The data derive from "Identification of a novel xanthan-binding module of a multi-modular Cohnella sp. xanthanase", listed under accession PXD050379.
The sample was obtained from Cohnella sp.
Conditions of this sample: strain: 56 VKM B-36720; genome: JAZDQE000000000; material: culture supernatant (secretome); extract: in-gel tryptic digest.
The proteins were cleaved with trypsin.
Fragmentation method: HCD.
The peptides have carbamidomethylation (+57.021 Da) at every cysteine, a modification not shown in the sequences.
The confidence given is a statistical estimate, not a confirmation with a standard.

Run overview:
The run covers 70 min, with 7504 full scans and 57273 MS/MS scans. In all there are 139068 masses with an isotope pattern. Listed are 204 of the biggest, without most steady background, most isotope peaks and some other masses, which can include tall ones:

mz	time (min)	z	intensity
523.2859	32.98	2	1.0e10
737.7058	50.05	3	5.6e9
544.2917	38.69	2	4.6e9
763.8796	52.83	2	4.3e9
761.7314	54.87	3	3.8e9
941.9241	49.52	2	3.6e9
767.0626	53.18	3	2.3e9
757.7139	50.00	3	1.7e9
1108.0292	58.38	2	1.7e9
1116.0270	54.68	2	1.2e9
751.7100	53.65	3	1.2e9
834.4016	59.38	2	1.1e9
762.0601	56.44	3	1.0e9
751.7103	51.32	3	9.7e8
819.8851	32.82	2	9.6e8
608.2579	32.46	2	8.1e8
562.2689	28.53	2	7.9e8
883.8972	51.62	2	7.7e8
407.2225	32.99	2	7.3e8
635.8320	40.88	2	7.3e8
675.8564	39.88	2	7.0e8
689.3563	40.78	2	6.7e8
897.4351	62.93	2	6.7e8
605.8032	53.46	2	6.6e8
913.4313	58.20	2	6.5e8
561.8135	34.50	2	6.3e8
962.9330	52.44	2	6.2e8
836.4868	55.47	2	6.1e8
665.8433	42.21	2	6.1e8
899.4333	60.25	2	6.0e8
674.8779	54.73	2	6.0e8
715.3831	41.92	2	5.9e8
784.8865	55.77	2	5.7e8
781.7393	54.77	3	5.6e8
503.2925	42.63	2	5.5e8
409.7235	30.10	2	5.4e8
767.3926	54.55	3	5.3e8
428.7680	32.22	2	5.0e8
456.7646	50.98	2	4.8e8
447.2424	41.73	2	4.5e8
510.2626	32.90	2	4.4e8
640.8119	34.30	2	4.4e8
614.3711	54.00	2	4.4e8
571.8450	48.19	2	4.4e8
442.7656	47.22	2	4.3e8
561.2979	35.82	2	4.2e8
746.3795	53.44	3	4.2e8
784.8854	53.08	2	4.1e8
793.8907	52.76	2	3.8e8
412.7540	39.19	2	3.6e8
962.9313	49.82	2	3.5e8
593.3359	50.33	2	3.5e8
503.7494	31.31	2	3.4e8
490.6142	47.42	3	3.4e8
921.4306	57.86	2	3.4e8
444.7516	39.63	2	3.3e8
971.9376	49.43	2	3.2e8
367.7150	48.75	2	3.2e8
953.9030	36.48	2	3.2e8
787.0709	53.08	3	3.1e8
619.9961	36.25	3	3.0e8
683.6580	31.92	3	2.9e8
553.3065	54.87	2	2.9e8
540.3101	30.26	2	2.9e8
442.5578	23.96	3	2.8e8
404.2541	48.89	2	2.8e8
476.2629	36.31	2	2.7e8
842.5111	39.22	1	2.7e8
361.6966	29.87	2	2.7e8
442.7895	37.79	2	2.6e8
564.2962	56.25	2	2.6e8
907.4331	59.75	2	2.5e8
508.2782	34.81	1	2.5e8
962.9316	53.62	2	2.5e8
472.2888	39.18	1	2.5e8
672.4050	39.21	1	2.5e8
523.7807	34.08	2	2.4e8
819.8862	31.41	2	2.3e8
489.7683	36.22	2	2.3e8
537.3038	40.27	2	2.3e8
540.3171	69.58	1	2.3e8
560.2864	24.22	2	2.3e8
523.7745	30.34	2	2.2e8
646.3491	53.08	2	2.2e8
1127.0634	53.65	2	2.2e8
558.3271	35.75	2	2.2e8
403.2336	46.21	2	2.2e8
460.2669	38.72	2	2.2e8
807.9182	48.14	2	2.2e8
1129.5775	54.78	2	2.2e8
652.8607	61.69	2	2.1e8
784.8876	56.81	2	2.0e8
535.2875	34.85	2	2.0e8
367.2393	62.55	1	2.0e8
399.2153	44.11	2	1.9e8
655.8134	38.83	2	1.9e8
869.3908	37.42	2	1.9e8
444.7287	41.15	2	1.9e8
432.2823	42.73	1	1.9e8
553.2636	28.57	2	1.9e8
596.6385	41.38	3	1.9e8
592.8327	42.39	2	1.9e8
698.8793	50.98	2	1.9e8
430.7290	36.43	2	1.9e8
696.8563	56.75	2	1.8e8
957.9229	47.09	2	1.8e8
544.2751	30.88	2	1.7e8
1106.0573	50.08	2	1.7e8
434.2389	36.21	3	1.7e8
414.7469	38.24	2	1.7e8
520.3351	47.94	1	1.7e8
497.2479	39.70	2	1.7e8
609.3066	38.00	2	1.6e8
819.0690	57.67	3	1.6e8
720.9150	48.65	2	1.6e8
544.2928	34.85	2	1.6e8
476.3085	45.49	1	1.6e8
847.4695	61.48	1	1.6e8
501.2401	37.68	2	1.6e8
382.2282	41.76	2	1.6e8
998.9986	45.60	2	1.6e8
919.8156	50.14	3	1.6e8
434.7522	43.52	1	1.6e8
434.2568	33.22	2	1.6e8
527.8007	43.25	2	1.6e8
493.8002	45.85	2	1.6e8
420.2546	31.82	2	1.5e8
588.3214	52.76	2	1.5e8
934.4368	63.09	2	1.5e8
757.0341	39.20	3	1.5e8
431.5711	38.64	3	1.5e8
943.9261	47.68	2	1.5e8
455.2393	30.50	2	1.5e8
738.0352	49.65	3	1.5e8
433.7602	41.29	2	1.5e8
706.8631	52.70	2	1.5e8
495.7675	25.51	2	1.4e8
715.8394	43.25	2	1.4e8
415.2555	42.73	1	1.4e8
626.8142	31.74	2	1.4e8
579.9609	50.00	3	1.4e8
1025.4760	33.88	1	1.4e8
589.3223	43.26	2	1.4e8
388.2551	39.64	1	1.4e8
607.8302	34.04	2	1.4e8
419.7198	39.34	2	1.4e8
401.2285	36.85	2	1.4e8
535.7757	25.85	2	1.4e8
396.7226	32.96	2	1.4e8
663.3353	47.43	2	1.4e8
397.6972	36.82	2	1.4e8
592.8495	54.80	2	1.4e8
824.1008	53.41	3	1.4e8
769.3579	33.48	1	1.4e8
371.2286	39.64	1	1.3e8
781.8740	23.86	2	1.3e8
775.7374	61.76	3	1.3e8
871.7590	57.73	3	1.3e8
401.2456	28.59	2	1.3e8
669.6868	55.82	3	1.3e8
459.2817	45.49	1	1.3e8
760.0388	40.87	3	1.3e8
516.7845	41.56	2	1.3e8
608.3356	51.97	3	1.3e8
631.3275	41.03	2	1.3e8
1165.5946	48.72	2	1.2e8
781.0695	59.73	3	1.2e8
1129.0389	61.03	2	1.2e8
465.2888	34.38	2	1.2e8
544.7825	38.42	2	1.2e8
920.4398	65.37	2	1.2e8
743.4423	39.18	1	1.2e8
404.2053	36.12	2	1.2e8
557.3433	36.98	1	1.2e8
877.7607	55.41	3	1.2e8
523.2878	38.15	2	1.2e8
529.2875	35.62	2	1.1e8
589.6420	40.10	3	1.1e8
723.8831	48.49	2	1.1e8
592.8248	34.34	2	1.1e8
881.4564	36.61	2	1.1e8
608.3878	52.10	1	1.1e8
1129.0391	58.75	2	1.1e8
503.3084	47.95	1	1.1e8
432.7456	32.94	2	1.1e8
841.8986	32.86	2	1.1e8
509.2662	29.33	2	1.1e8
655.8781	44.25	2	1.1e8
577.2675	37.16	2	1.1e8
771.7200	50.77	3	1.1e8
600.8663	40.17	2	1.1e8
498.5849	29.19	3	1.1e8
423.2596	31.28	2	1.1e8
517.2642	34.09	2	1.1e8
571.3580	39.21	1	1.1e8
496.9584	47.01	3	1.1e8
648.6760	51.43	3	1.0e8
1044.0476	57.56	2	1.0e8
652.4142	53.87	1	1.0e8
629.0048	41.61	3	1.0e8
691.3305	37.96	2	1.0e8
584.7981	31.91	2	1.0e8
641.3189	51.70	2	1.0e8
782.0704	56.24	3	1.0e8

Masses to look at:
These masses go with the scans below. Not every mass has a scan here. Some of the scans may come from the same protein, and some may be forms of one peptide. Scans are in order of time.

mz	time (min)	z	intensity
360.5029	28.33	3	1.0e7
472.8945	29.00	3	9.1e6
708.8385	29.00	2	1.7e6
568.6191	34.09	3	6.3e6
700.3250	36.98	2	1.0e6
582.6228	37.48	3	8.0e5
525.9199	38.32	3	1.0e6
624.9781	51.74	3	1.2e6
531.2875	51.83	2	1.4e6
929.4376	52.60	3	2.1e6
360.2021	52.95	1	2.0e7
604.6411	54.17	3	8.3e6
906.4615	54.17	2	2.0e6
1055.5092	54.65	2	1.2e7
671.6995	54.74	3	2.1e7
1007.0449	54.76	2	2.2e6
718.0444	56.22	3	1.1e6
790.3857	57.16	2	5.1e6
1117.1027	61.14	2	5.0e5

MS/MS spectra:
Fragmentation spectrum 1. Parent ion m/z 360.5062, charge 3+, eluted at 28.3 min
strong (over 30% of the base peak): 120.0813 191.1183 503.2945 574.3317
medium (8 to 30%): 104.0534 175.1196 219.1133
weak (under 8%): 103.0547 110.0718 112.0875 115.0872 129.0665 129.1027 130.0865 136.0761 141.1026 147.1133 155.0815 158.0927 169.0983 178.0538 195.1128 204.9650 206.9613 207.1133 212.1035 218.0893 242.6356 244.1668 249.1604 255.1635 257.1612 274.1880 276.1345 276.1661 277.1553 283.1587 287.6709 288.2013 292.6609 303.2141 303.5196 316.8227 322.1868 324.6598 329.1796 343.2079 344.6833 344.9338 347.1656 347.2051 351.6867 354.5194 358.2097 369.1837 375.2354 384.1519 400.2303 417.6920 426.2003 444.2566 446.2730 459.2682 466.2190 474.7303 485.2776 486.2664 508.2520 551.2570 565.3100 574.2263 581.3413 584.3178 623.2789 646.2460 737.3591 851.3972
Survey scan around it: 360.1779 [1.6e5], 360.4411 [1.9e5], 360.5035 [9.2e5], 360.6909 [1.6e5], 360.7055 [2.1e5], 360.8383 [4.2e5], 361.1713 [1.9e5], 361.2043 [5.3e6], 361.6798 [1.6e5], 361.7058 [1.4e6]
Plausible peptides:
1. MPNGDFDKR: confident
Protein: Polysaccharide deacetylase family sporulation protein PdaB (pdaB, A0ABT6T9D6, Cohnella hashimotonis)
Ion assignments: 175.1196 [y1]; 303.2141 [y2]; 565.3100 [y4]; 283.1587 [y4++]; 737.3591 [y6]; 369.1837 [y6++]; 851.3972 [y7]; 426.2003 [y7++]; 474.7303 [y8++]; 316.8227 [y8+++]; 158.0927 [y1-NH3]; 400.2303 [y3-H2O]; 417.6920 [y7-NH3++]; 466.2190 [y8-NH3++]; 384.1519 [int PNGD]; 646.2460 [int PNGDFD]; 104.0534 [imm M]; 112.0875 [imm R-NH3]; 120.0813 [imm F]

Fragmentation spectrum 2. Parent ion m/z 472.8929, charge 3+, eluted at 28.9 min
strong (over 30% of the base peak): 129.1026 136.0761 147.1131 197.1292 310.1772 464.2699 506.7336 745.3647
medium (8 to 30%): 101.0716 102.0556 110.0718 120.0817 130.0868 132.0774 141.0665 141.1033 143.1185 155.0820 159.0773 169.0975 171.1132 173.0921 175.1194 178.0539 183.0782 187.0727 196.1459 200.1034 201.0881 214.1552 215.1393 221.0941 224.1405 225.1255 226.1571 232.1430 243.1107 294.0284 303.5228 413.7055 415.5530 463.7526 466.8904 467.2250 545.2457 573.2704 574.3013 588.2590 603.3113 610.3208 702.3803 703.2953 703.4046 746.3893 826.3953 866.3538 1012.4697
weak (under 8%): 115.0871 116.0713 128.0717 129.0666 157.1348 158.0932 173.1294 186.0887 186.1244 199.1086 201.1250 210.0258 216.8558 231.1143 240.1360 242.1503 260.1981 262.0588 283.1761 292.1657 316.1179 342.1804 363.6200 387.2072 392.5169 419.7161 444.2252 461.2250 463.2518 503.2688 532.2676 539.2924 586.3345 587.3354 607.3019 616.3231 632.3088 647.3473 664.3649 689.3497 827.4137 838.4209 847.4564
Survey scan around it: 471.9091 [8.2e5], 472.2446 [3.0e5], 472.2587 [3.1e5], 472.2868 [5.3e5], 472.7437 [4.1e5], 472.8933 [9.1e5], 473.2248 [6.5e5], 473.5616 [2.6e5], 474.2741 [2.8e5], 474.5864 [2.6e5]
Plausible peptides:
1. QLYGESEGKDYK: confident
Protein: Glucose-6-phosphate isomerase (pgi, A0ABT6TK46, Cohnella hashimotonis)
Ion assignments: 147.1131 [y1]; 310.1772 [y2]; 610.3208 [y5]; 826.3953 [y7]; 413.7055 [y7++]; 1012.4697 [y9]; 506.7336 [y9++]; 242.1503 [b2]; 129.1026 [y1-H2O]; 130.0868 [y1-NH3]; 292.1657 [y2-H2O]; 224.1405 [b2-H2O]; 225.1255 [b2-NH3]; 387.2072 [b3-H2O]; 444.2252 [b4-H2O]; 573.2704 [b5-H2O]; 545.2457 [b10-H2O++]; 101.0716 [a1]; 214.1552 [a2]; 466.8904 [prec-H2O+++]; 102.0556 [imm E]; 136.0761 [imm Y]; 467.2250 [prec-H2O+++ M+1]

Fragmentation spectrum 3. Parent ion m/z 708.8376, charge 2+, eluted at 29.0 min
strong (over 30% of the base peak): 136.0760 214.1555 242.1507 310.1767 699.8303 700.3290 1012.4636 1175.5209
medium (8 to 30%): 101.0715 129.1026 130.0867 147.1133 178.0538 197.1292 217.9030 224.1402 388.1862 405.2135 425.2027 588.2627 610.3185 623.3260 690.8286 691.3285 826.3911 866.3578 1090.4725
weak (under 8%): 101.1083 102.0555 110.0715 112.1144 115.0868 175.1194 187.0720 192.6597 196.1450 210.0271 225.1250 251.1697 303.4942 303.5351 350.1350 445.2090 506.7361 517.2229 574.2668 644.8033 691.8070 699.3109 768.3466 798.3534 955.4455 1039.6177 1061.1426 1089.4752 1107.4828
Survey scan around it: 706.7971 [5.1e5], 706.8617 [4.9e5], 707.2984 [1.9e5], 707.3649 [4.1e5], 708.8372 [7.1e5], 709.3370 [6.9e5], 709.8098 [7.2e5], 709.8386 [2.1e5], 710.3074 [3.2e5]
Same neutral mass as scan 2, in a different charge state and at about the same time. Shared peaks include that scan's b2, y1, y2, y5, y7, y9 and y9++.
Plausible peptides:
1. QLYGESEGKDYK: confident
Protein: Glucose-6-phosphate isomerase (pgi, A0ABT6TK46, Cohnella hashimotonis)
Ion assignments: 147.1133 [y1]; 310.1767 [y2]; 425.2027 [y3]; 610.3185 [y5]; 826.3911 [y7]; 955.4455 [y8]; 1012.4636 [y9]; 506.7361 [y9++]; 1175.5209 [y10]; 588.2627 [y10++]; 644.8033 [y11++]; 242.1507 [b2]; 405.2135 [b3]; 1107.4828 [b10]; 129.1026 [y1-H2O]; 130.0867 [y1-NH3]; 224.1402 [b2-H2O]; 225.1250 [b2-NH3]; 388.1862 [b3-NH3]; 445.2090 [b4-NH3]; 1089.4752 [b10-H2O]; 1090.4725 [b10-NH3]; 101.0715 [a1]; 214.1555 [a2]; 699.8303 [prec-H2O++]; 700.3290 [prec-NH3++]; 187.0720 [int GE]; 350.1350 [int YGE]; 101.1083 [imm K]; 102.0555 [imm E]; 136.0760 [imm Y]

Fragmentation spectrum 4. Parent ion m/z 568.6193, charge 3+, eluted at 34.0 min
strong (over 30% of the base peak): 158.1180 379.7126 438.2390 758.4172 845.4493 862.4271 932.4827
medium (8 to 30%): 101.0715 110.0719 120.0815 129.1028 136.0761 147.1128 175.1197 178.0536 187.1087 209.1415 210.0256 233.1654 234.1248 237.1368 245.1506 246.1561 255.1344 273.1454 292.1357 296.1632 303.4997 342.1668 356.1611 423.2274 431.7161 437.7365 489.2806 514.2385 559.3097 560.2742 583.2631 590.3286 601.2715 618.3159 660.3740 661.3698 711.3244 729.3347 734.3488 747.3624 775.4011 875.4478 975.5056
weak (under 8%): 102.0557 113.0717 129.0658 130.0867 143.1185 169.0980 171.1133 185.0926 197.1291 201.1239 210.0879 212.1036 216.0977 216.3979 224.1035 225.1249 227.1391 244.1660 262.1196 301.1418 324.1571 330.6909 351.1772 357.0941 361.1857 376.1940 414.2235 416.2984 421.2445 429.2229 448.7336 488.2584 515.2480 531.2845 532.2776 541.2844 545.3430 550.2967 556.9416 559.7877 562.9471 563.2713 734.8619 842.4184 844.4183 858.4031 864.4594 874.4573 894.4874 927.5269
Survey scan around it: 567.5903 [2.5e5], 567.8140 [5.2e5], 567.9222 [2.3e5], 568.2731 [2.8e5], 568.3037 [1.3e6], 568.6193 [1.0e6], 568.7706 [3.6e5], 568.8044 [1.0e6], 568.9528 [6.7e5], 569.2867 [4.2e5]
Plausible peptides:
1. HVNYSQLSDDEIRK: confident
Protein: Polysaccharide deacetylase family sporulation protein PdaB (pdaB, A0ABT6T9D6, Cohnella hashimotonis)
Ion assignments: 147.1128 [y1]; 416.2984 [y3]; 545.3430 [y4]; 660.3740 [y5]; 330.6909 [y5++]; 775.4011 [y6]; 862.4271 [y7]; 431.7161 [y7++]; 975.5056 [y8]; 488.2584 [y8++]; 734.3488 [y12++]; 237.1368 [b2]; 351.1772 [b3]; 514.2385 [b4]; 601.2715 [b5]; 301.1418 [b5++]; 729.3347 [b6]; 842.4184 [b7]; 129.1028 [y1-H2O]; 130.0867 [y1-NH3]; 844.4183 [y7-H2O]; 583.2631 [b5-H2O]; 292.1357 [b5-H2O++]; 711.3244 [b6-H2O]; 356.1611 [b6-H2O++]; 209.1415 [a2]; 562.9471 [prec-NH3+++]; 101.0715 [imm Q]; 102.0557 [imm E]; 110.0719 [imm H]; 136.0761 [imm Y]

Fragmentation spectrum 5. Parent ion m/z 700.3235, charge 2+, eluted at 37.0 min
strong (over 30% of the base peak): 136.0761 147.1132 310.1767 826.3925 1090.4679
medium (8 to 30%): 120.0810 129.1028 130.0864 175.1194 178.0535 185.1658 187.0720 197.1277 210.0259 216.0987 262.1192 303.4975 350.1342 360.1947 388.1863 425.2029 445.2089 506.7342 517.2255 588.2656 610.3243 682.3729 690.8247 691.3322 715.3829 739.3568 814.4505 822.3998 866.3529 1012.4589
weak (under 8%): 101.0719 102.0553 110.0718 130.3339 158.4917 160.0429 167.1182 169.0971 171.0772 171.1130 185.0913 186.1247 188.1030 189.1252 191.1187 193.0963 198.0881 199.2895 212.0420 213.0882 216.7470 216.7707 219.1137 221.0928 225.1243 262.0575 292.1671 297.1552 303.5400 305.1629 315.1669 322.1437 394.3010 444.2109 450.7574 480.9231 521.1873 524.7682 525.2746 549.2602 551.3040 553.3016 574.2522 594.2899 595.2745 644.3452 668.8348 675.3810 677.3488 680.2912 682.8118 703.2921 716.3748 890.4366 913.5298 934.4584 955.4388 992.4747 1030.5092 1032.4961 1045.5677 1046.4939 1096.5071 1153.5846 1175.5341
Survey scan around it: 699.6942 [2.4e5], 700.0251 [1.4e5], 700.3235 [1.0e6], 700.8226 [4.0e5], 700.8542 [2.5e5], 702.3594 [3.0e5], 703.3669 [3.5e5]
Against scan 2, this peptide measures about 17.02 Da lighter. The peaks in common include that scan's y1, y2, y5, y7, y9 and y9++. Shifted by that mass: that scan's b2 to 225.1243.
Plausible peptides:
1. [Gln->pyro-Glu]-QLYGESEGKDYK: confident
Protein: Glucose-6-phosphate isomerase (pgi, A0ABT6TK46, Cohnella hashimotonis)
Ion assignments: 147.1132 [y1]; 310.1767 [y2]; 425.2029 [y3]; 553.3016 [y4]; 610.3243 [y5]; 739.3568 [y6]; 826.3925 [y7]; 955.4388 [y8]; 1012.4589 [y9]; 506.7342 [y9++]; 1175.5341 [y10]; 588.2656 [y10++]; 225.1243 [b2]; 388.1863 [b3]; 445.2089 [b4]; 574.2522 [b5]; 1090.4679 [b10]; 129.1028 [y1-H2O]; 130.0864 [y1-NH3]; 292.1671 [y2-H2O]; 197.1277 [a2]; 360.1947 [a3]; 186.1247 [int GK]; 187.0720 [int GE]; 193.0963 [int YG-CO]; 221.0928 [int YG]; 297.1552 [int EGK-H2O]; 315.1669 [int EGK]; 350.1342 [int YGE]; 101.0719 [imm Q]; 102.0553 [imm E]; 136.0761 [imm Y]

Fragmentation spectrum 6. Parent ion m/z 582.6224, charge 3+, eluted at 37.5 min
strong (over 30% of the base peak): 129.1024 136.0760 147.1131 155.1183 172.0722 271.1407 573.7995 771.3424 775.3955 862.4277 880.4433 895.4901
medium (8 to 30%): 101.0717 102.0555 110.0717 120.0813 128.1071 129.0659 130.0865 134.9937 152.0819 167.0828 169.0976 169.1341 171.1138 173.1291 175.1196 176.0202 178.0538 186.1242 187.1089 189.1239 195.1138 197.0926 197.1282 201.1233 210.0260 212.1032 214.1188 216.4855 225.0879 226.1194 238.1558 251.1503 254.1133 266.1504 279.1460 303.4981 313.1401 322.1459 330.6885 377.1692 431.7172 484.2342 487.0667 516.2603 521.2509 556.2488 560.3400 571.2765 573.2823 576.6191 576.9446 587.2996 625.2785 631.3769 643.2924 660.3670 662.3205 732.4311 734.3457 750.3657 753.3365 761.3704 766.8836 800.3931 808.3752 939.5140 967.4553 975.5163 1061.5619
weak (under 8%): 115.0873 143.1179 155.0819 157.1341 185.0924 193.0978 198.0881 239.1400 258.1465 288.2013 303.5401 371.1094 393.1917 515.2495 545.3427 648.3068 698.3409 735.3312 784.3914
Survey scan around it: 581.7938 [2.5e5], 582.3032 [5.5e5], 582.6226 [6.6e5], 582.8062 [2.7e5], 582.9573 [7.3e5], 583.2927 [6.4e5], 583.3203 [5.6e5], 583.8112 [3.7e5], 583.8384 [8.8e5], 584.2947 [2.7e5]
Against scan 4, the neutral mass is about 42.01 Da heavier. The peaks in common include that scan's y1, y4, y5, y5++, y6, y7, y7++ and y8. Shifted by that mass, divided by the ion's charge: that scan's b2 to 279.1460, b3 to 393.1917, b4 to 556.2488, b5 to 643.2924, b5++ to 322.1459.
Plausible peptides:
1. [Acetyl]-HVNYSQLSDDEIRK: likely
Protein: Polysaccharide deacetylase family sporulation protein PdaB (pdaB, A0ABT6T9D6, Cohnella hashimotonis), if the peptide is right
Ion assignments: 147.1131 [y1]; 545.3427 [y4]; 660.3670 [y5]; 330.6885 [y5++]; 775.3955 [y6]; 862.4277 [y7]; 431.7172 [y7++]; 975.5163 [y8]; 279.1460 [b2]; 393.1917 [b3]; 556.2488 [b4]; 643.2924 [b5]; 322.1459 [b5++]; 771.3424 [b6]; 129.1024 [y1-H2O]; 130.0865 [y1-NH3]; 625.2785 [b5-H2O]; 313.1401 [b5-H2O++]; 753.3365 [b6-H2O]; 377.1692 [b6-H2O++]; 152.0819 [a1]; 251.1503 [a2]; 576.6191 [prec-H2O+++]; 576.9446 [prec-NH3+++]; 101.0717 [imm Q]; 102.0555 [imm E]; 110.0717 [imm H]; 136.0760 [imm Y]

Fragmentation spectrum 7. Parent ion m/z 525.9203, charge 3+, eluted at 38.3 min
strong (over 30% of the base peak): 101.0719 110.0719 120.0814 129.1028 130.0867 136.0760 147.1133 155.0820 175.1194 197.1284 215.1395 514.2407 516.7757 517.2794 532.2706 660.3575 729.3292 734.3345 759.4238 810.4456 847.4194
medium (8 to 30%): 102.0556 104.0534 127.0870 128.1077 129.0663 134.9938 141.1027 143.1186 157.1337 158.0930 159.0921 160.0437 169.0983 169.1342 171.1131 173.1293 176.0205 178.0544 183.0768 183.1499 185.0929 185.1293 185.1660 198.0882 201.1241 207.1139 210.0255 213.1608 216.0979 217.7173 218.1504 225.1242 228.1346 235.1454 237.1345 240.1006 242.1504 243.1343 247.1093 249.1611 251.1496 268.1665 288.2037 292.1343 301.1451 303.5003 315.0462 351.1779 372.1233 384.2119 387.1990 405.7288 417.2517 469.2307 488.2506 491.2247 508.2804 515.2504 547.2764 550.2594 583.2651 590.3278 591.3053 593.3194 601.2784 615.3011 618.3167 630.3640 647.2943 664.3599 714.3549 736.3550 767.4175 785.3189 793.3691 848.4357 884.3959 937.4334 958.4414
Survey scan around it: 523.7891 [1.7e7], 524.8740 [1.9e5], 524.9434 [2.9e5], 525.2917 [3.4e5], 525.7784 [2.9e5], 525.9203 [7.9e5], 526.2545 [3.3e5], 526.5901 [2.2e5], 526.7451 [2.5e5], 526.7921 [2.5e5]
Compared with scan 4, this peptide measures about 128.10 Da lighter. The peaks in common include that scan's b2, b3, b4, b5, b5++ and b6. Moved by the same mass: that scan's y3 to 288.2037 (y2 here), y4 to 417.2517 (y3 here), y5 to 532.2706 (y4 here), y6 to 647.2943 (y5 here), y7 to 734.3345 (y6 here).
Plausible peptides:
1. HVNYSQLSDDEIR: confident
Protein: Polysaccharide deacetylase family sporulation protein PdaB (pdaB, A0ABT6T9D6, Cohnella hashimotonis)
Ion assignments: 175.1194 [y1]; 288.2037 [y2]; 417.2517 [y3]; 532.2706 [y4]; 647.2943 [y5]; 734.3345 [y6]; 847.4194 [y7]; 237.1345 [b2]; 351.1779 [b3]; 514.2407 [b4]; 601.2784 [b5]; 301.1451 [b5++]; 729.3292 [b6]; 158.0930 [y1-NH3]; 515.2504 [y4-NH3]; 958.4414 [y8-NH3]; 583.2651 [b5-H2O]; 292.1343 [b5-H2O++]; 101.0719 [imm Q]; 102.0556 [imm E]; 110.0719 [imm H]; 136.0760 [imm Y]

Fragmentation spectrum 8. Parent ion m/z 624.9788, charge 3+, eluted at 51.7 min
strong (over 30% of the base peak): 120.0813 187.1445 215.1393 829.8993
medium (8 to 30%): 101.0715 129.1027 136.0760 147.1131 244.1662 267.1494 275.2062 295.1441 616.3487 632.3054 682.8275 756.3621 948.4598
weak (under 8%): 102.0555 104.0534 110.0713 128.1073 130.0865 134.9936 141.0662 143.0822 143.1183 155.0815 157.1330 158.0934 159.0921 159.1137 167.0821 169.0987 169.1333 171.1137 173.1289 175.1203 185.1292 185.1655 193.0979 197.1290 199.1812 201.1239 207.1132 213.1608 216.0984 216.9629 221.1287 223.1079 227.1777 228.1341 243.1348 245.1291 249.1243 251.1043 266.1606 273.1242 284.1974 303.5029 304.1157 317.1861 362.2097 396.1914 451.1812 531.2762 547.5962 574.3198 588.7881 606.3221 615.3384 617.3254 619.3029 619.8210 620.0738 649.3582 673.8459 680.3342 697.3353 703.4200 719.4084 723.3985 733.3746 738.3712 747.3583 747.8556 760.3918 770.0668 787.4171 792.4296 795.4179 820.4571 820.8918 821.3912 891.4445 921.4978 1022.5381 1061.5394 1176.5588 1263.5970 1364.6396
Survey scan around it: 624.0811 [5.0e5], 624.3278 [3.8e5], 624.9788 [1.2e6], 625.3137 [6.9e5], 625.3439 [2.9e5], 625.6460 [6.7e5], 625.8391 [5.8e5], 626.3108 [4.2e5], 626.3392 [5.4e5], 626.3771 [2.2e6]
Plausible peptides:
1. TLFFTSDLGMNQQDKK: confident
Protein: Methylthioribose kinase (mtnK, A0ABT6TDK9, Cohnella hashimotonis)
Ion assignments: 147.1131 [y1]; 275.2062 [y2]; 760.3918 [y6]; 891.4445 [y7]; 948.4598 [y8]; 1061.5394 [y9]; 531.2762 [y9++]; 1176.5588 [y10]; 588.7881 [y10++]; 1263.5970 [y11]; 632.3054 [y11++]; 1364.6396 [y12]; 682.8275 [y12++]; 756.3621 [y13++]; 829.8993 [y14++]; 215.1393 [b2]; 362.2097 [b3]; 129.1027 [y1-H2O]; 130.0865 [y1-NH3]; 747.3583 [y13-H2O++]; 747.8556 [y13-NH3++]; 820.8918 [y14-H2O++]; 821.3912 [y14-NH3++]; 197.1290 [b2-H2O]; 187.1445 [a2]; 619.3029 [prec-NH3+++]; 143.1183 [int LG-CO]; 171.1137 [int LG]; 221.1287 [int FT-CO]; 249.1243 [int FT]; 267.1494 [int FF-CO]; 295.1441 [int FF]; 304.1157 [int TSD]; 396.1914 [int FFT]; 451.1812 [int FTSD]; 101.0715 [imm Q]; 104.0534 [imm M]; 120.0813 [imm F]

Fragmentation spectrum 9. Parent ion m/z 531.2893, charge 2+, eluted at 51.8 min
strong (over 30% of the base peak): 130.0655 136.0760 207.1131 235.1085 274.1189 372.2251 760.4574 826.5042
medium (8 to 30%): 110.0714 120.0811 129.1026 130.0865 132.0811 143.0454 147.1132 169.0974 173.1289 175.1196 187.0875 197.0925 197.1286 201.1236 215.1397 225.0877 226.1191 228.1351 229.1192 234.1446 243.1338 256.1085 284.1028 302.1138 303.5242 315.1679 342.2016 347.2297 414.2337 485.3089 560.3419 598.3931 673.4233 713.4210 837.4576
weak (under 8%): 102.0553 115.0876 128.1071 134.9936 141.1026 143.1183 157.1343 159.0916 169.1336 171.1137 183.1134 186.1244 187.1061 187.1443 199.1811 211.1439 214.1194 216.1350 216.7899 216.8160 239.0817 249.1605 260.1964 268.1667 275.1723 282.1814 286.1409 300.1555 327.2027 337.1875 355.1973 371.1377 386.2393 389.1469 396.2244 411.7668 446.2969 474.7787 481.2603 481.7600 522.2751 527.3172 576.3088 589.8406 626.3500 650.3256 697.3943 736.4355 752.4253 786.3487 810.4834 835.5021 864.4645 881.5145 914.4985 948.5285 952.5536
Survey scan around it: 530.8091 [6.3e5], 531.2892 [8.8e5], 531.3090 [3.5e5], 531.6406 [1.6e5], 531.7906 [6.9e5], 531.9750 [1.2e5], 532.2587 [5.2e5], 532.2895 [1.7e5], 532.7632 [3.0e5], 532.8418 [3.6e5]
Plausible peptides:
1. DWSINVISK: confident
Protein: Glucose-6-phosphate isomerase (pgi, A0ABT6TK46, Cohnella hashimotonis)
Ion assignments: 147.1132 [y1]; 234.1446 [y2]; 347.2297 [y3]; 446.2969 [y4]; 560.3419 [y5]; 673.4233 [y6]; 760.4574 [y7]; 302.1138 [b2]; 389.1469 [b3]; 129.1026 [y1-H2O]; 130.0865 [y1-NH3]; 216.1350 [y2-H2O]; 215.1397 [y4-NH3++]; 284.1028 [b2-H2O]; 371.1377 [b3-H2O]; 274.1189 [a2]; 522.2751 [prec-H2O++]; 315.1679 [int SIN]; 327.2027 [int INV]; 414.2337 [int SINV]; 159.0916 [imm W]
Probable second peptide in the scan: AYLDLLPQK (2+, m/z 530.81): 235.1085 [b2]; 275.1723 [y2]; 372.2251 [y3]; 485.3089 [y4]; 598.3931 [y5]; 713.4210 [y6]; 826.5042 [y7]; 914.4985 [b8]

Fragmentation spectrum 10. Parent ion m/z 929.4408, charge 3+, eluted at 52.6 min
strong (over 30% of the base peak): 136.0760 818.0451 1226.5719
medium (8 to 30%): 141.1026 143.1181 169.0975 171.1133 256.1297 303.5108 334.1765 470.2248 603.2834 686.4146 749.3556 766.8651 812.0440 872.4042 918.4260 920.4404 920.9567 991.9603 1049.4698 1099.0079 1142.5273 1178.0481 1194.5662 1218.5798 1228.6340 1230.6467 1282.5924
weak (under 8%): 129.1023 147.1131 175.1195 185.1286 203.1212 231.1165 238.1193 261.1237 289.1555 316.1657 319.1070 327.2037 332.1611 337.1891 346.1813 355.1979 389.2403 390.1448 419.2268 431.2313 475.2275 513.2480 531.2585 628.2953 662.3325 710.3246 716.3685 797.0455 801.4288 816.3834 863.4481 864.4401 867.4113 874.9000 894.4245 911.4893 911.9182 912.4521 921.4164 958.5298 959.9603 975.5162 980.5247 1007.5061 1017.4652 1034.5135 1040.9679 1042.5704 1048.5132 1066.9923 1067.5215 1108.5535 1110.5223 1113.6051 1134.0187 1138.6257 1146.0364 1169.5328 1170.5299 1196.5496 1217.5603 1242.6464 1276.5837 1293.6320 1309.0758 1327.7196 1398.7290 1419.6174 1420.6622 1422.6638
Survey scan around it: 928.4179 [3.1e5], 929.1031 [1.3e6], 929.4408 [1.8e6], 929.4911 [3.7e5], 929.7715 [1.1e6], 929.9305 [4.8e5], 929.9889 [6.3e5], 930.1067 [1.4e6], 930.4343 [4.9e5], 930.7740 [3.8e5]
Plausible peptides:
1. GIYPASVDFSTDLHSM[Oxidation]GQFIQEGNR at M+1: confident
Protein: Glucose-6-phosphate isomerase (pgi, A0ABT6TK46, Cohnella hashimotonis)
Ion assignments: 175.1195 [y1]; 346.1813 [y3]; 475.2275 [y4]; 238.1193 [y4++]; 603.2834 [y5]; 716.3685 [y6]; 863.4481 [y7]; 1048.5132 [y9]; 1282.5924 [y11]; 1419.6174 [y12]; 710.3246 [y12++]; 766.8651 [y13++]; 874.9000 [y15++]; 918.4260 [y16++]; 991.9603 [y17++]; 1049.4698 [y18++]; 1099.0079 [y19++]; 1142.5273 [y20++]; 1178.0481 [y21++]; 1226.5719 [y22++]; 818.0451 [y22+++]; 872.4042 [y23+++]; 171.1133 [b2]; 334.1765 [b3]; 431.2313 [b4]; 959.9603 [y17-CH4SO++]; 1017.4652 [y18-CH4SO++]; 1040.9679 [y18-NH3++]; 1110.5223 [y20-CH4SO++]; 1134.0187 [y20-NH3++]; 1146.0364 [y21-CH4SO++]; 1169.5328 [y21-NH3++]; 1194.5662 [y22-CH4SO++]; 1217.5603 [y22-H2O++]; 316.1657 [b3-H2O]; 143.1181 [a2]; 141.1026 [int PA-CO]; 169.0975 [int PA]; 256.1297 [int PAS]; 261.1237 [int YP]; 332.1611 [int YPA]; 355.1979 [int PASV]; 470.2248 [int PASVD]; 136.0760 [imm Y]

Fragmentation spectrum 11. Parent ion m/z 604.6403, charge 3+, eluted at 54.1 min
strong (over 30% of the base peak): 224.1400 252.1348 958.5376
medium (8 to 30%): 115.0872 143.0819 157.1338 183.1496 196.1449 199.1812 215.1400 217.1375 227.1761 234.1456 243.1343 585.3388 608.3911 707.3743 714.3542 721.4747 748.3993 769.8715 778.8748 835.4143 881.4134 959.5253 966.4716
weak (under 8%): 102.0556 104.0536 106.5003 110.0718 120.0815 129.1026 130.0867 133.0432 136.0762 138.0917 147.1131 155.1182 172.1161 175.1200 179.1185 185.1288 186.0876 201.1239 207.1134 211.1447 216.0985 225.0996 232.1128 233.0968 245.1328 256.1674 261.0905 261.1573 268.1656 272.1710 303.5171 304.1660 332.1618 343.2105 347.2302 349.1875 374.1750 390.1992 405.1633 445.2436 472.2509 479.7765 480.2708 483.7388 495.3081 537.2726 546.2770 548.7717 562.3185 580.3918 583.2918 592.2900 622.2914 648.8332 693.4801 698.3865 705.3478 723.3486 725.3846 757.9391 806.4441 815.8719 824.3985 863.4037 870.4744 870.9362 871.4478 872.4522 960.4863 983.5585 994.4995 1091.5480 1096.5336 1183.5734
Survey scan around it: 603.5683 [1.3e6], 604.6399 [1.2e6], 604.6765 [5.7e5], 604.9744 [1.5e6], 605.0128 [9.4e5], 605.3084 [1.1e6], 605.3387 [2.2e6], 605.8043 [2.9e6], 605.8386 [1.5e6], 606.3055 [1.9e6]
Plausible peptides:
1. AAIEMLSHSFYNTLSK: confident
Protein: Glucose-6-phosphate isomerase (pgi, A0ABT6TK46, Cohnella hashimotonis)
Ion assignments: 147.1131 [y1]; 234.1456 [y2]; 347.2302 [y3]; 562.3185 [y5]; 725.3846 [y6]; 872.4522 [y7]; 1096.5336 [y9]; 548.7717 [y9++]; 1183.5734 [y10]; 592.2900 [y10++]; 648.8332 [y11++]; 714.3542 [y12++]; 778.8748 [y13++]; 835.4143 [y14++]; 870.9362 [y15++]; 143.0819 [b2]; 256.1674 [b3]; 129.1026 [y1-H2O]; 130.0867 [y1-NH3]; 707.3743 [y6-H2O]; 583.2918 [y10-H2O++]; 705.3478 [y12-H2O++]; 769.8715 [y13-H2O++]; 824.3985 [b15-H2O++]; 115.0872 [a2]; 332.1618 [int MLS]; 374.1750 [int IEM]; 102.0556 [imm E]; 104.0536 [imm M]; 110.0718 [imm H]; 120.0815 [imm F]; 136.0762 [imm Y]

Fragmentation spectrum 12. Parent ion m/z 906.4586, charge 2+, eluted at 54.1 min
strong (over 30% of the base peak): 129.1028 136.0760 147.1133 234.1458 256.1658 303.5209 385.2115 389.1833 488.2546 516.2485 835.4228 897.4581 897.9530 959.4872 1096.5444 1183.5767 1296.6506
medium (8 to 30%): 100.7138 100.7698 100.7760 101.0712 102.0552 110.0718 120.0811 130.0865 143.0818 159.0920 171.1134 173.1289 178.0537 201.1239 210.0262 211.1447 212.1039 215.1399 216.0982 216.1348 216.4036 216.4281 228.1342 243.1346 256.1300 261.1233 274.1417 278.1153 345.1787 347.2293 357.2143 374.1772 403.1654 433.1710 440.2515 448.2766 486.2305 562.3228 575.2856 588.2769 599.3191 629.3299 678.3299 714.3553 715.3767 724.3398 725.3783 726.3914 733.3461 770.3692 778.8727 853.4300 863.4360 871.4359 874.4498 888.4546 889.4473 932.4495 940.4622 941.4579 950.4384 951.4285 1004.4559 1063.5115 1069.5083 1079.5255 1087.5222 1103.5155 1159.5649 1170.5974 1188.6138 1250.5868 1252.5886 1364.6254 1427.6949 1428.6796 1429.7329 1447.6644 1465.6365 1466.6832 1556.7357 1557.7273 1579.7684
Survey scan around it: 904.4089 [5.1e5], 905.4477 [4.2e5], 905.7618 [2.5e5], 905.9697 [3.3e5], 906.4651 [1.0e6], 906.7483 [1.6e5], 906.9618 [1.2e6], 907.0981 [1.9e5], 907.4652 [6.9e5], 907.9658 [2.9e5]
The same neutral mass as scan 11, at another charge and at about the same time. Shared peaks include that scan's y3, y5, y6, y9, y10, y12++, y13++ and y14++.
Plausible peptides:
1. AAIEMLSHSFYNTLSK: confident
Protein: Glucose-6-phosphate isomerase (pgi, A0ABT6TK46, Cohnella hashimotonis)
Ion assignments: 147.1133 [y1]; 234.1458 [y2]; 347.2293 [y3]; 448.2766 [y4]; 562.3228 [y5]; 725.3783 [y6]; 959.4872 [y8]; 1096.5444 [y9]; 1183.5767 [y10]; 1296.6506 [y11]; 1427.6949 [y12]; 714.3553 [y12++]; 1556.7357 [y13]; 778.8727 [y13++]; 835.4228 [y14++]; 143.0818 [b2]; 256.1658 [b3]; 385.2115 [b4]; 516.2485 [b5]; 629.3299 [b6]; 853.4300 [b8]; 940.4622 [b9]; 1087.5222 [b10]; 1250.5868 [b11]; 1364.6254 [b12]; 733.3461 [b13++]; 129.1028 [y1-H2O]; 130.0865 [y1-NH3]; 216.1348 [y2-H2O]; 941.4579 [y8-H2O]; 1079.5255 [y9-NH3]; 770.3692 [y13-NH3++]; 1069.5083 [b10-H2O]; 1447.6644 [b13-H2O]; 724.3398 [b13-H2O++]; 357.2143 [a4]; 488.2546 [a5]; 897.4581 [prec-H2O++]; 897.9530 [prec-NH3++]; 173.1289 [int LS-CO]; 201.1239 [int LS]; 215.1399 [int TL]; 216.0982 [int NT]; 243.1346 [int IE]; 278.1153 [int YN]; 374.1772 [int IEM]; 102.0552 [imm E]; 110.0718 [imm H]; 120.0811 [imm F]; 136.0760 [imm Y]; 1557.7273 [y13 M+1]

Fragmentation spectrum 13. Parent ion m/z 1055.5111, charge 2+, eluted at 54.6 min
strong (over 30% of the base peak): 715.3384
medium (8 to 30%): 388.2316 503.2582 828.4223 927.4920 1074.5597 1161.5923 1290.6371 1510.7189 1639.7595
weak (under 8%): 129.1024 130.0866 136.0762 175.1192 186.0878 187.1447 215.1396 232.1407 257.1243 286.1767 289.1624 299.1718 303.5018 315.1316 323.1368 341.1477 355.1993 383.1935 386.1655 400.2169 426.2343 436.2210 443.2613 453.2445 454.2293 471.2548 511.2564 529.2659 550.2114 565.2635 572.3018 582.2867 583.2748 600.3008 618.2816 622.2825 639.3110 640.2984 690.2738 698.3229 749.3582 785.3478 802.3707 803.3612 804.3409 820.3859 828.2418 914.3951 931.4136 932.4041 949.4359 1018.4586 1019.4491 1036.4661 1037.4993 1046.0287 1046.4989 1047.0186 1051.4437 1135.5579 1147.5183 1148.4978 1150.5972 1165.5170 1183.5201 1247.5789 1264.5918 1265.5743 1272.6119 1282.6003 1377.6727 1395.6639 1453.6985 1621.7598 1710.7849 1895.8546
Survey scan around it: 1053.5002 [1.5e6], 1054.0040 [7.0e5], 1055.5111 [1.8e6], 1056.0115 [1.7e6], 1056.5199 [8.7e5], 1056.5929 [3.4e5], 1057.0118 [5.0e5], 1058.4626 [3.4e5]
Plausible peptides:
1. TLANAEGYESFVIPDDVGGR: confident
Protein: Glucose-6-phosphate isomerase (pgi, A0ABT6TK46, Cohnella hashimotonis)
Ion assignments: 175.1192 [y1]; 232.1407 [y2]; 289.1624 [y3]; 388.2316 [y4]; 503.2582 [y5]; 618.2816 [y6]; 715.3384 [y7]; 828.4223 [y8]; 927.4920 [y9]; 1074.5597 [y10]; 1161.5923 [y11]; 1290.6371 [y12]; 1453.6985 [y13]; 1510.7189 [y14]; 1639.7595 [y15]; 215.1396 [b2]; 286.1767 [b3]; 400.2169 [b4]; 471.2548 [b5]; 600.3008 [b6]; 820.3859 [b8]; 949.4359 [b9]; 1036.4661 [b10]; 1183.5201 [b11]; 1282.6003 [b12]; 529.2659 [y10-NH3++]; 1621.7598 [y15-H2O]; 383.1935 [b4-NH3]; 453.2445 [b5-H2O]; 454.2293 [b5-NH3]; 582.2867 [b6-H2O]; 583.2748 [b6-NH3]; 639.3110 [b7-H2O]; 640.2984 [b7-NH3]; 802.3707 [b8-H2O]; 803.3612 [b8-NH3]; 931.4136 [b9-H2O]; 932.4041 [b9-NH3]; 1018.4586 [b10-H2O]; 1165.5170 [b11-H2O]; 1264.5918 [b12-H2O]; 1265.5743 [b12-NH3]; 1377.6727 [b13-H2O]; 187.1447 [a2]; 443.2613 [a5]; 572.3018 [a6]; 1046.4989 [prec-H2O++]; 186.0878 [int AN]; 257.1243 [int ANA]; 299.1718 [int LAN]; 315.1316 [int NAE]; 386.1655 [int ANAE]; 136.0762 [imm Y]

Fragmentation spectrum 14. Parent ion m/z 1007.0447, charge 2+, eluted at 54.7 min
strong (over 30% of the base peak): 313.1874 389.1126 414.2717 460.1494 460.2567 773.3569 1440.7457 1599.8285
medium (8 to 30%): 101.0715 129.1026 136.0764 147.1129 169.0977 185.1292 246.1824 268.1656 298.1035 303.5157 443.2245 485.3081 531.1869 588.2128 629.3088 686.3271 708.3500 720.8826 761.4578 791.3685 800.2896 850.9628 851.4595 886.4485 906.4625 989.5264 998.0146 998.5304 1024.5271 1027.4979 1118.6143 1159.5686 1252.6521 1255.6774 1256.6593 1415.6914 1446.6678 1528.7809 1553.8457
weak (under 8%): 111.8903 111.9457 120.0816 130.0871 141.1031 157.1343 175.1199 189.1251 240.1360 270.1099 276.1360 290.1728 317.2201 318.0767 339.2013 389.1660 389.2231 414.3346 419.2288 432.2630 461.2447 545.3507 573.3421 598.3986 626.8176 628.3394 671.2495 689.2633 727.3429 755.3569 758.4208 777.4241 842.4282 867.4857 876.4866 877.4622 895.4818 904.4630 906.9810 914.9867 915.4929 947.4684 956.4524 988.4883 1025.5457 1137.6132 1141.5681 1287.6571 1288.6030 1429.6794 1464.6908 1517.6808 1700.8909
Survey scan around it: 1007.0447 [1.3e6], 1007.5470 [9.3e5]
Plausible peptides:
1. ALQFIGQHEIDYLAPAVK: confident
Protein: Glucose-6-phosphate isomerase (pgi, A0ABT6TK46, Cohnella hashimotonis)
Ion assignments: 147.1129 [y1]; 246.1824 [y2]; 317.2201 [y3]; 414.2717 [y4]; 485.3081 [y5]; 598.3986 [y6]; 761.4578 [y7]; 876.4866 [y8]; 1118.6143 [y10]; 1255.6774 [y11]; 628.3394 [y11++]; 1440.7457 [y13]; 720.8826 [y13++]; 1553.8457 [y14]; 777.4241 [y14++]; 1700.8909 [y15]; 850.9628 [y15++]; 914.9867 [y16++]; 185.1292 [b2]; 313.1874 [b3]; 460.2567 [b4]; 573.3421 [b5]; 758.4208 [b7]; 895.4818 [b8]; 1024.5271 [b9]; 1137.6132 [b10]; 1252.6521 [b11]; 626.8176 [b11++]; 1415.6914 [b12]; 708.3500 [b12++]; 1528.7809 [b13]; 1599.8285 [b14]; 129.1026 [y1-H2O]; 130.0871 [y1-NH3]; 906.4625 [y16-NH3++]; 443.2245 [b4-NH3]; 877.4622 [b8-H2O]; 157.1343 [a2]; 432.2630 [a4]; 545.3507 [a5]; 867.4857 [a8]; 998.5304 [prec-NH3++]; 141.1031 [int AP-CO]; 169.0977 [int AP]; 240.1360 [int APA]; 268.1656 [int PAV]; 276.1360 [int QF]; 339.2013 [int APAV]; 389.2231 [int LQF]; 101.0715 [imm Q]; 120.0816 [imm F]; 136.0764 [imm Y]; 851.4595 [y15++ M+1]; 915.4929 [y16++ M+1]

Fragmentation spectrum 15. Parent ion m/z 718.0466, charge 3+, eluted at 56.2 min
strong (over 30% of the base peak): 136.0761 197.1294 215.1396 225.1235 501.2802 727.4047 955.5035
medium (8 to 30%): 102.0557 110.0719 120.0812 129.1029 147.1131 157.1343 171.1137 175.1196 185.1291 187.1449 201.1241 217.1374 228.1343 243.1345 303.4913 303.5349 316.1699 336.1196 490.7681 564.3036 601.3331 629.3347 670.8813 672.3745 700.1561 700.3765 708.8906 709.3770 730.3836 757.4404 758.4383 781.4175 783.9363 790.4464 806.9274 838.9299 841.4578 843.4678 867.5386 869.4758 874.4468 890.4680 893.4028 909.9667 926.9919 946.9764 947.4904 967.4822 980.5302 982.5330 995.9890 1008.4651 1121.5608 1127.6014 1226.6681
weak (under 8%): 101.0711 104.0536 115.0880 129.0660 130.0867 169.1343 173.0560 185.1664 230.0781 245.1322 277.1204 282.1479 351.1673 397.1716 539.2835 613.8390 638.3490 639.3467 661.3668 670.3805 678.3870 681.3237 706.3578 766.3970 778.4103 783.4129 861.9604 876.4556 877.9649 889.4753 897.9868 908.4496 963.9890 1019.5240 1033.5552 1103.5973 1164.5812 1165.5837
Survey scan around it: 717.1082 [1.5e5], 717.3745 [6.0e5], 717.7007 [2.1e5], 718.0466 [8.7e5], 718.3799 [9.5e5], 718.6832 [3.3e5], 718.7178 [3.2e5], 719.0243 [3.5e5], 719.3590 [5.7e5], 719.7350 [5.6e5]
Plausible peptides:
1. EIGDGNLNLVFHITQPATGR: confident
Protein: Methylthioribose kinase (mtnK, A0ABT6TDK9, Cohnella hashimotonis)
Ion assignments: 175.1196 [y1]; 501.2802 [y5]; 629.3347 [y6]; 730.3836 [y7]; 843.4678 [y8]; 980.5302 [y9]; 490.7681 [y9++]; 1127.6014 [y10]; 564.3036 [y10++]; 1226.6681 [y11]; 613.8390 [y11++]; 670.3805 [y12++]; 727.4047 [y13++]; 783.9363 [y14++]; 869.4758 [y16++]; 926.9919 [y17++]; 955.5035 [y18++]; 243.1345 [b2]; 661.3668 [y12-H2O++]; 225.1235 [b2-H2O]; 282.1479 [b3-H2O]; 397.1716 [b4-H2O]; 681.3237 [b7-H2O]; 908.4496 [b9-H2O]; 102.0557 [a1]; 215.1396 [a2]; 171.1137 [int IG]; 173.0560 [int GD]; 228.1343 [int NL]; 230.0781 [int GDG]; 101.0711 [imm Q]; 110.0719 [imm H]; 120.0812 [imm F]; 670.8813 [y12++ M+1]

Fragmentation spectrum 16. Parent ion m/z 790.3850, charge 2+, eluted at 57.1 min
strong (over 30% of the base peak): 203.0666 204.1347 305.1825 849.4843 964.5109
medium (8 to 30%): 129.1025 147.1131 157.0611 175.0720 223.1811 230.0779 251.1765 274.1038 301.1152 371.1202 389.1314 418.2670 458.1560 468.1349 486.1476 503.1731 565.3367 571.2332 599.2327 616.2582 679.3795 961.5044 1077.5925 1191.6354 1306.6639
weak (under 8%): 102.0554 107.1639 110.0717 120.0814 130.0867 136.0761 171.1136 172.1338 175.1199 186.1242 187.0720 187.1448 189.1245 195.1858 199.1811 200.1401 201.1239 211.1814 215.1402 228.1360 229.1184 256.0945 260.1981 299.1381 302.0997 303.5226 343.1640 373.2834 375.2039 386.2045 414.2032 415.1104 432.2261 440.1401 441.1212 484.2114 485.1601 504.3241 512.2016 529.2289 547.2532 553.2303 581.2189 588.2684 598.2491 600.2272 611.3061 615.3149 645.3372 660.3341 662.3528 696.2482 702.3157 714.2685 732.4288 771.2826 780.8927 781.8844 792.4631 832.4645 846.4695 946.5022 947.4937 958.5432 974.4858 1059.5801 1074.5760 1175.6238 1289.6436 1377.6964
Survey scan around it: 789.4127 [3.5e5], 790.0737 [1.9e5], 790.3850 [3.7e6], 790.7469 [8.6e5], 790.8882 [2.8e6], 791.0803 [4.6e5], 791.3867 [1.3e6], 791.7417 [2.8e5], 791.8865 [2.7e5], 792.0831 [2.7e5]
Plausible peptides:
1. SDADNLDGLNFLTGK: confident
Protein: Glucose-6-phosphate isomerase (pgi, A0ABT6TK46, Cohnella hashimotonis)
Ion assignments: 147.1131 [y1]; 204.1347 [y2]; 305.1825 [y3]; 418.2670 [y4]; 565.3367 [y5]; 679.3795 [y6]; 792.4631 [y7]; 849.4843 [y8]; 964.5109 [y9]; 1077.5925 [y10]; 1191.6354 [y11]; 1306.6639 [y12]; 1377.6964 [y13]; 203.0666 [b2]; 274.1038 [b3]; 389.1314 [b4]; 503.1731 [b5]; 616.2582 [b6]; 129.1025 [y1-H2O]; 130.0867 [y1-NH3]; 186.1242 [y2-H2O]; 662.3528 [y6-NH3]; 832.4645 [y8-NH3]; 946.5022 [y9-H2O]; 947.4937 [y9-NH3]; 1059.5801 [y10-H2O]; 1289.6436 [y12-NH3]; 256.0945 [b3-H2O]; 371.1202 [b4-H2O]; 485.1601 [b5-H2O]; 486.1476 [b5-NH3]; 598.2491 [b6-H2O]; 599.2327 [b6-NH3]; 771.2826 [b8-NH3]; 175.0720 [a2]; 171.1136 [int GL]; 187.0720 [int DA]; 187.1448 [int LT-CO]; 200.1401 [int NL-CO]; 201.1239 [int LD-CO]; 215.1402 [int LT]; 228.1360 [int NL]; 229.1184 [int LD]; 230.0779 [int DN]; 301.1152 [int ADN]; 302.0997 [int DAD]; 343.1640 [int DNL]; 375.2039 [int LNF]; 432.2261 [int GLNF]; 120.0814 [imm F]

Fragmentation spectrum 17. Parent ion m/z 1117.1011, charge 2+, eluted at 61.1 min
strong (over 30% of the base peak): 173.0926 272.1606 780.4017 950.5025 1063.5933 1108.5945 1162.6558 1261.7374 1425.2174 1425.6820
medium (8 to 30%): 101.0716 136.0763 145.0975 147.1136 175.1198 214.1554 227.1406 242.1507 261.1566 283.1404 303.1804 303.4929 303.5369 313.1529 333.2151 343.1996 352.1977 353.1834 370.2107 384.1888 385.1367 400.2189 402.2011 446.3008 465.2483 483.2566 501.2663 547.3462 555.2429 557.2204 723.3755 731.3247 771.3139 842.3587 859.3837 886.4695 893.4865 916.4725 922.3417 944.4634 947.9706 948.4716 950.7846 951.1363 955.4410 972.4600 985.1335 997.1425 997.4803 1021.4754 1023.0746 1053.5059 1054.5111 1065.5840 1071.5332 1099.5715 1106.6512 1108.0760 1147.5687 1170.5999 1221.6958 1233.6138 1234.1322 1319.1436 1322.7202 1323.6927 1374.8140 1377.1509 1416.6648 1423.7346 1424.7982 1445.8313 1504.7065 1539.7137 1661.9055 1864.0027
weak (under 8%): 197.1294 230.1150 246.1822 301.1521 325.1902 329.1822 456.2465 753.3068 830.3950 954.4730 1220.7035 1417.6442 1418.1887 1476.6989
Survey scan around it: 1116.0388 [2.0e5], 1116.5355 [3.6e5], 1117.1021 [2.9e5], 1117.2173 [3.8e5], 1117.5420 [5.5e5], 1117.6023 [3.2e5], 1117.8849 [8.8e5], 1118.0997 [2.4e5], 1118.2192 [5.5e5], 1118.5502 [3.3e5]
Plausible peptides:
1. QIQSDSEALVVIGIGGSYLGAR: confident
Protein: Glucose-6-phosphate isomerase (pgi, A0ABT6TK46, Cohnella hashimotonis)
Ion assignments: 175.1198 [y1]; 303.1804 [y3]; 723.3755 [y7]; 780.4017 [y8]; 893.4865 [y9]; 950.5025 [y10]; 1063.5933 [y11]; 1162.6558 [y12]; 1261.7374 [y13]; 1374.8140 [y14]; 1445.8313 [y15]; 1661.9055 [y17]; 1864.0027 [y19]; 242.1507 [b2]; 370.2107 [b3]; 859.3837 [b8]; 972.4600 [b9]; 1071.5332 [b10]; 1170.5999 [b11]; 352.1977 [b3-H2O]; 353.1834 [b3-NH3]; 555.2429 [b5-NH3]; 771.3139 [b7-NH3]; 842.3587 [b8-NH3]; 955.4410 [b9-NH3]; 1053.5059 [b10-H2O]; 1054.5111 [b10-NH3]; 1322.7202 [b13-H2O]; 1323.6927 [b13-NH3]; 101.0716 [a1]; 214.1554 [a2]; 1108.0760 [prec-H2O++]; 1108.5945 [prec-NH3++]; 329.1822 [int IQS]; 136.0763 [imm Y]

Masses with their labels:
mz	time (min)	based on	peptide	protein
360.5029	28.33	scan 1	MPNGDFDKR	pdaB
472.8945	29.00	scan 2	QLYGESEGKDYK	pgi
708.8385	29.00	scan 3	QLYGESEGKDYK	pgi
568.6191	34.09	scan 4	HVNYSQLSDDEIRK	pdaB
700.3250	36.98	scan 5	[Gln->pyro-Glu]-QLYGESEGKDYK	pgi
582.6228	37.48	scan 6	[Acetyl]-HVNYSQLSDDEIRK (uncertain)	pdaB, if the peptide is right
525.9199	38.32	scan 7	HVNYSQLSDDEIR	pdaB
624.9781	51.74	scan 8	TLFFTSDLGMNQQDKK	mtnK
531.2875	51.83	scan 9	DWSINVISK	pgi
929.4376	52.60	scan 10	GIYPASVDFSTDLHSM[Oxidation]GQFIQEGNR at M+1	pgi
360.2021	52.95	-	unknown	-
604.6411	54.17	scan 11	AAIEMLSHSFYNTLSK	pgi
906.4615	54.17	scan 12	AAIEMLSHSFYNTLSK	pgi
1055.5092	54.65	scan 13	TLANAEGYESFVIPDDVGGR	pgi
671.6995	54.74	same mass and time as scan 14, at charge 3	ALQFIGQHEIDYLAPAVK	pgi
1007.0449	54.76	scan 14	ALQFIGQHEIDYLAPAVK	pgi
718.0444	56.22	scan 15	EIGDGNLNLVFHITQPATGR	mtnK
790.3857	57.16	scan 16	SDADNLDGLNFLTGK	pgi
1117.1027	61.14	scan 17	QIQSDSEALVVIGIGGSYLGAR	pgi

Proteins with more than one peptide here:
- Scans 1, 4 and 7: 3 peptides of Polysaccharide deacetylase family sporulation protein PdaB (pdaB, A0ABT6T9D6, Cohnella hashimotonis). These scans cover residues 118-131 and 153-161 of its 261 residues. Scan 6 may belong here too.
- Scans 2, 3, 5, 9, 10, 11, 12, 13, 14, 16 and 17: 8 peptides of Glucose-6-phosphate isomerase (pgi, A0ABT6TK46, Cohnella hashimotonis). These scans cover residues 12-29, 69-106, 137-145, 189-208, 287-323 and 343-357 of its 449 residues.
- Scans 8 and 15: 2 peptides of Methylthioribose kinase (mtnK, A0ABT6TDK9, Cohnella hashimotonis). These scans cover residues 33-52 and 143-158 of its 404 residues.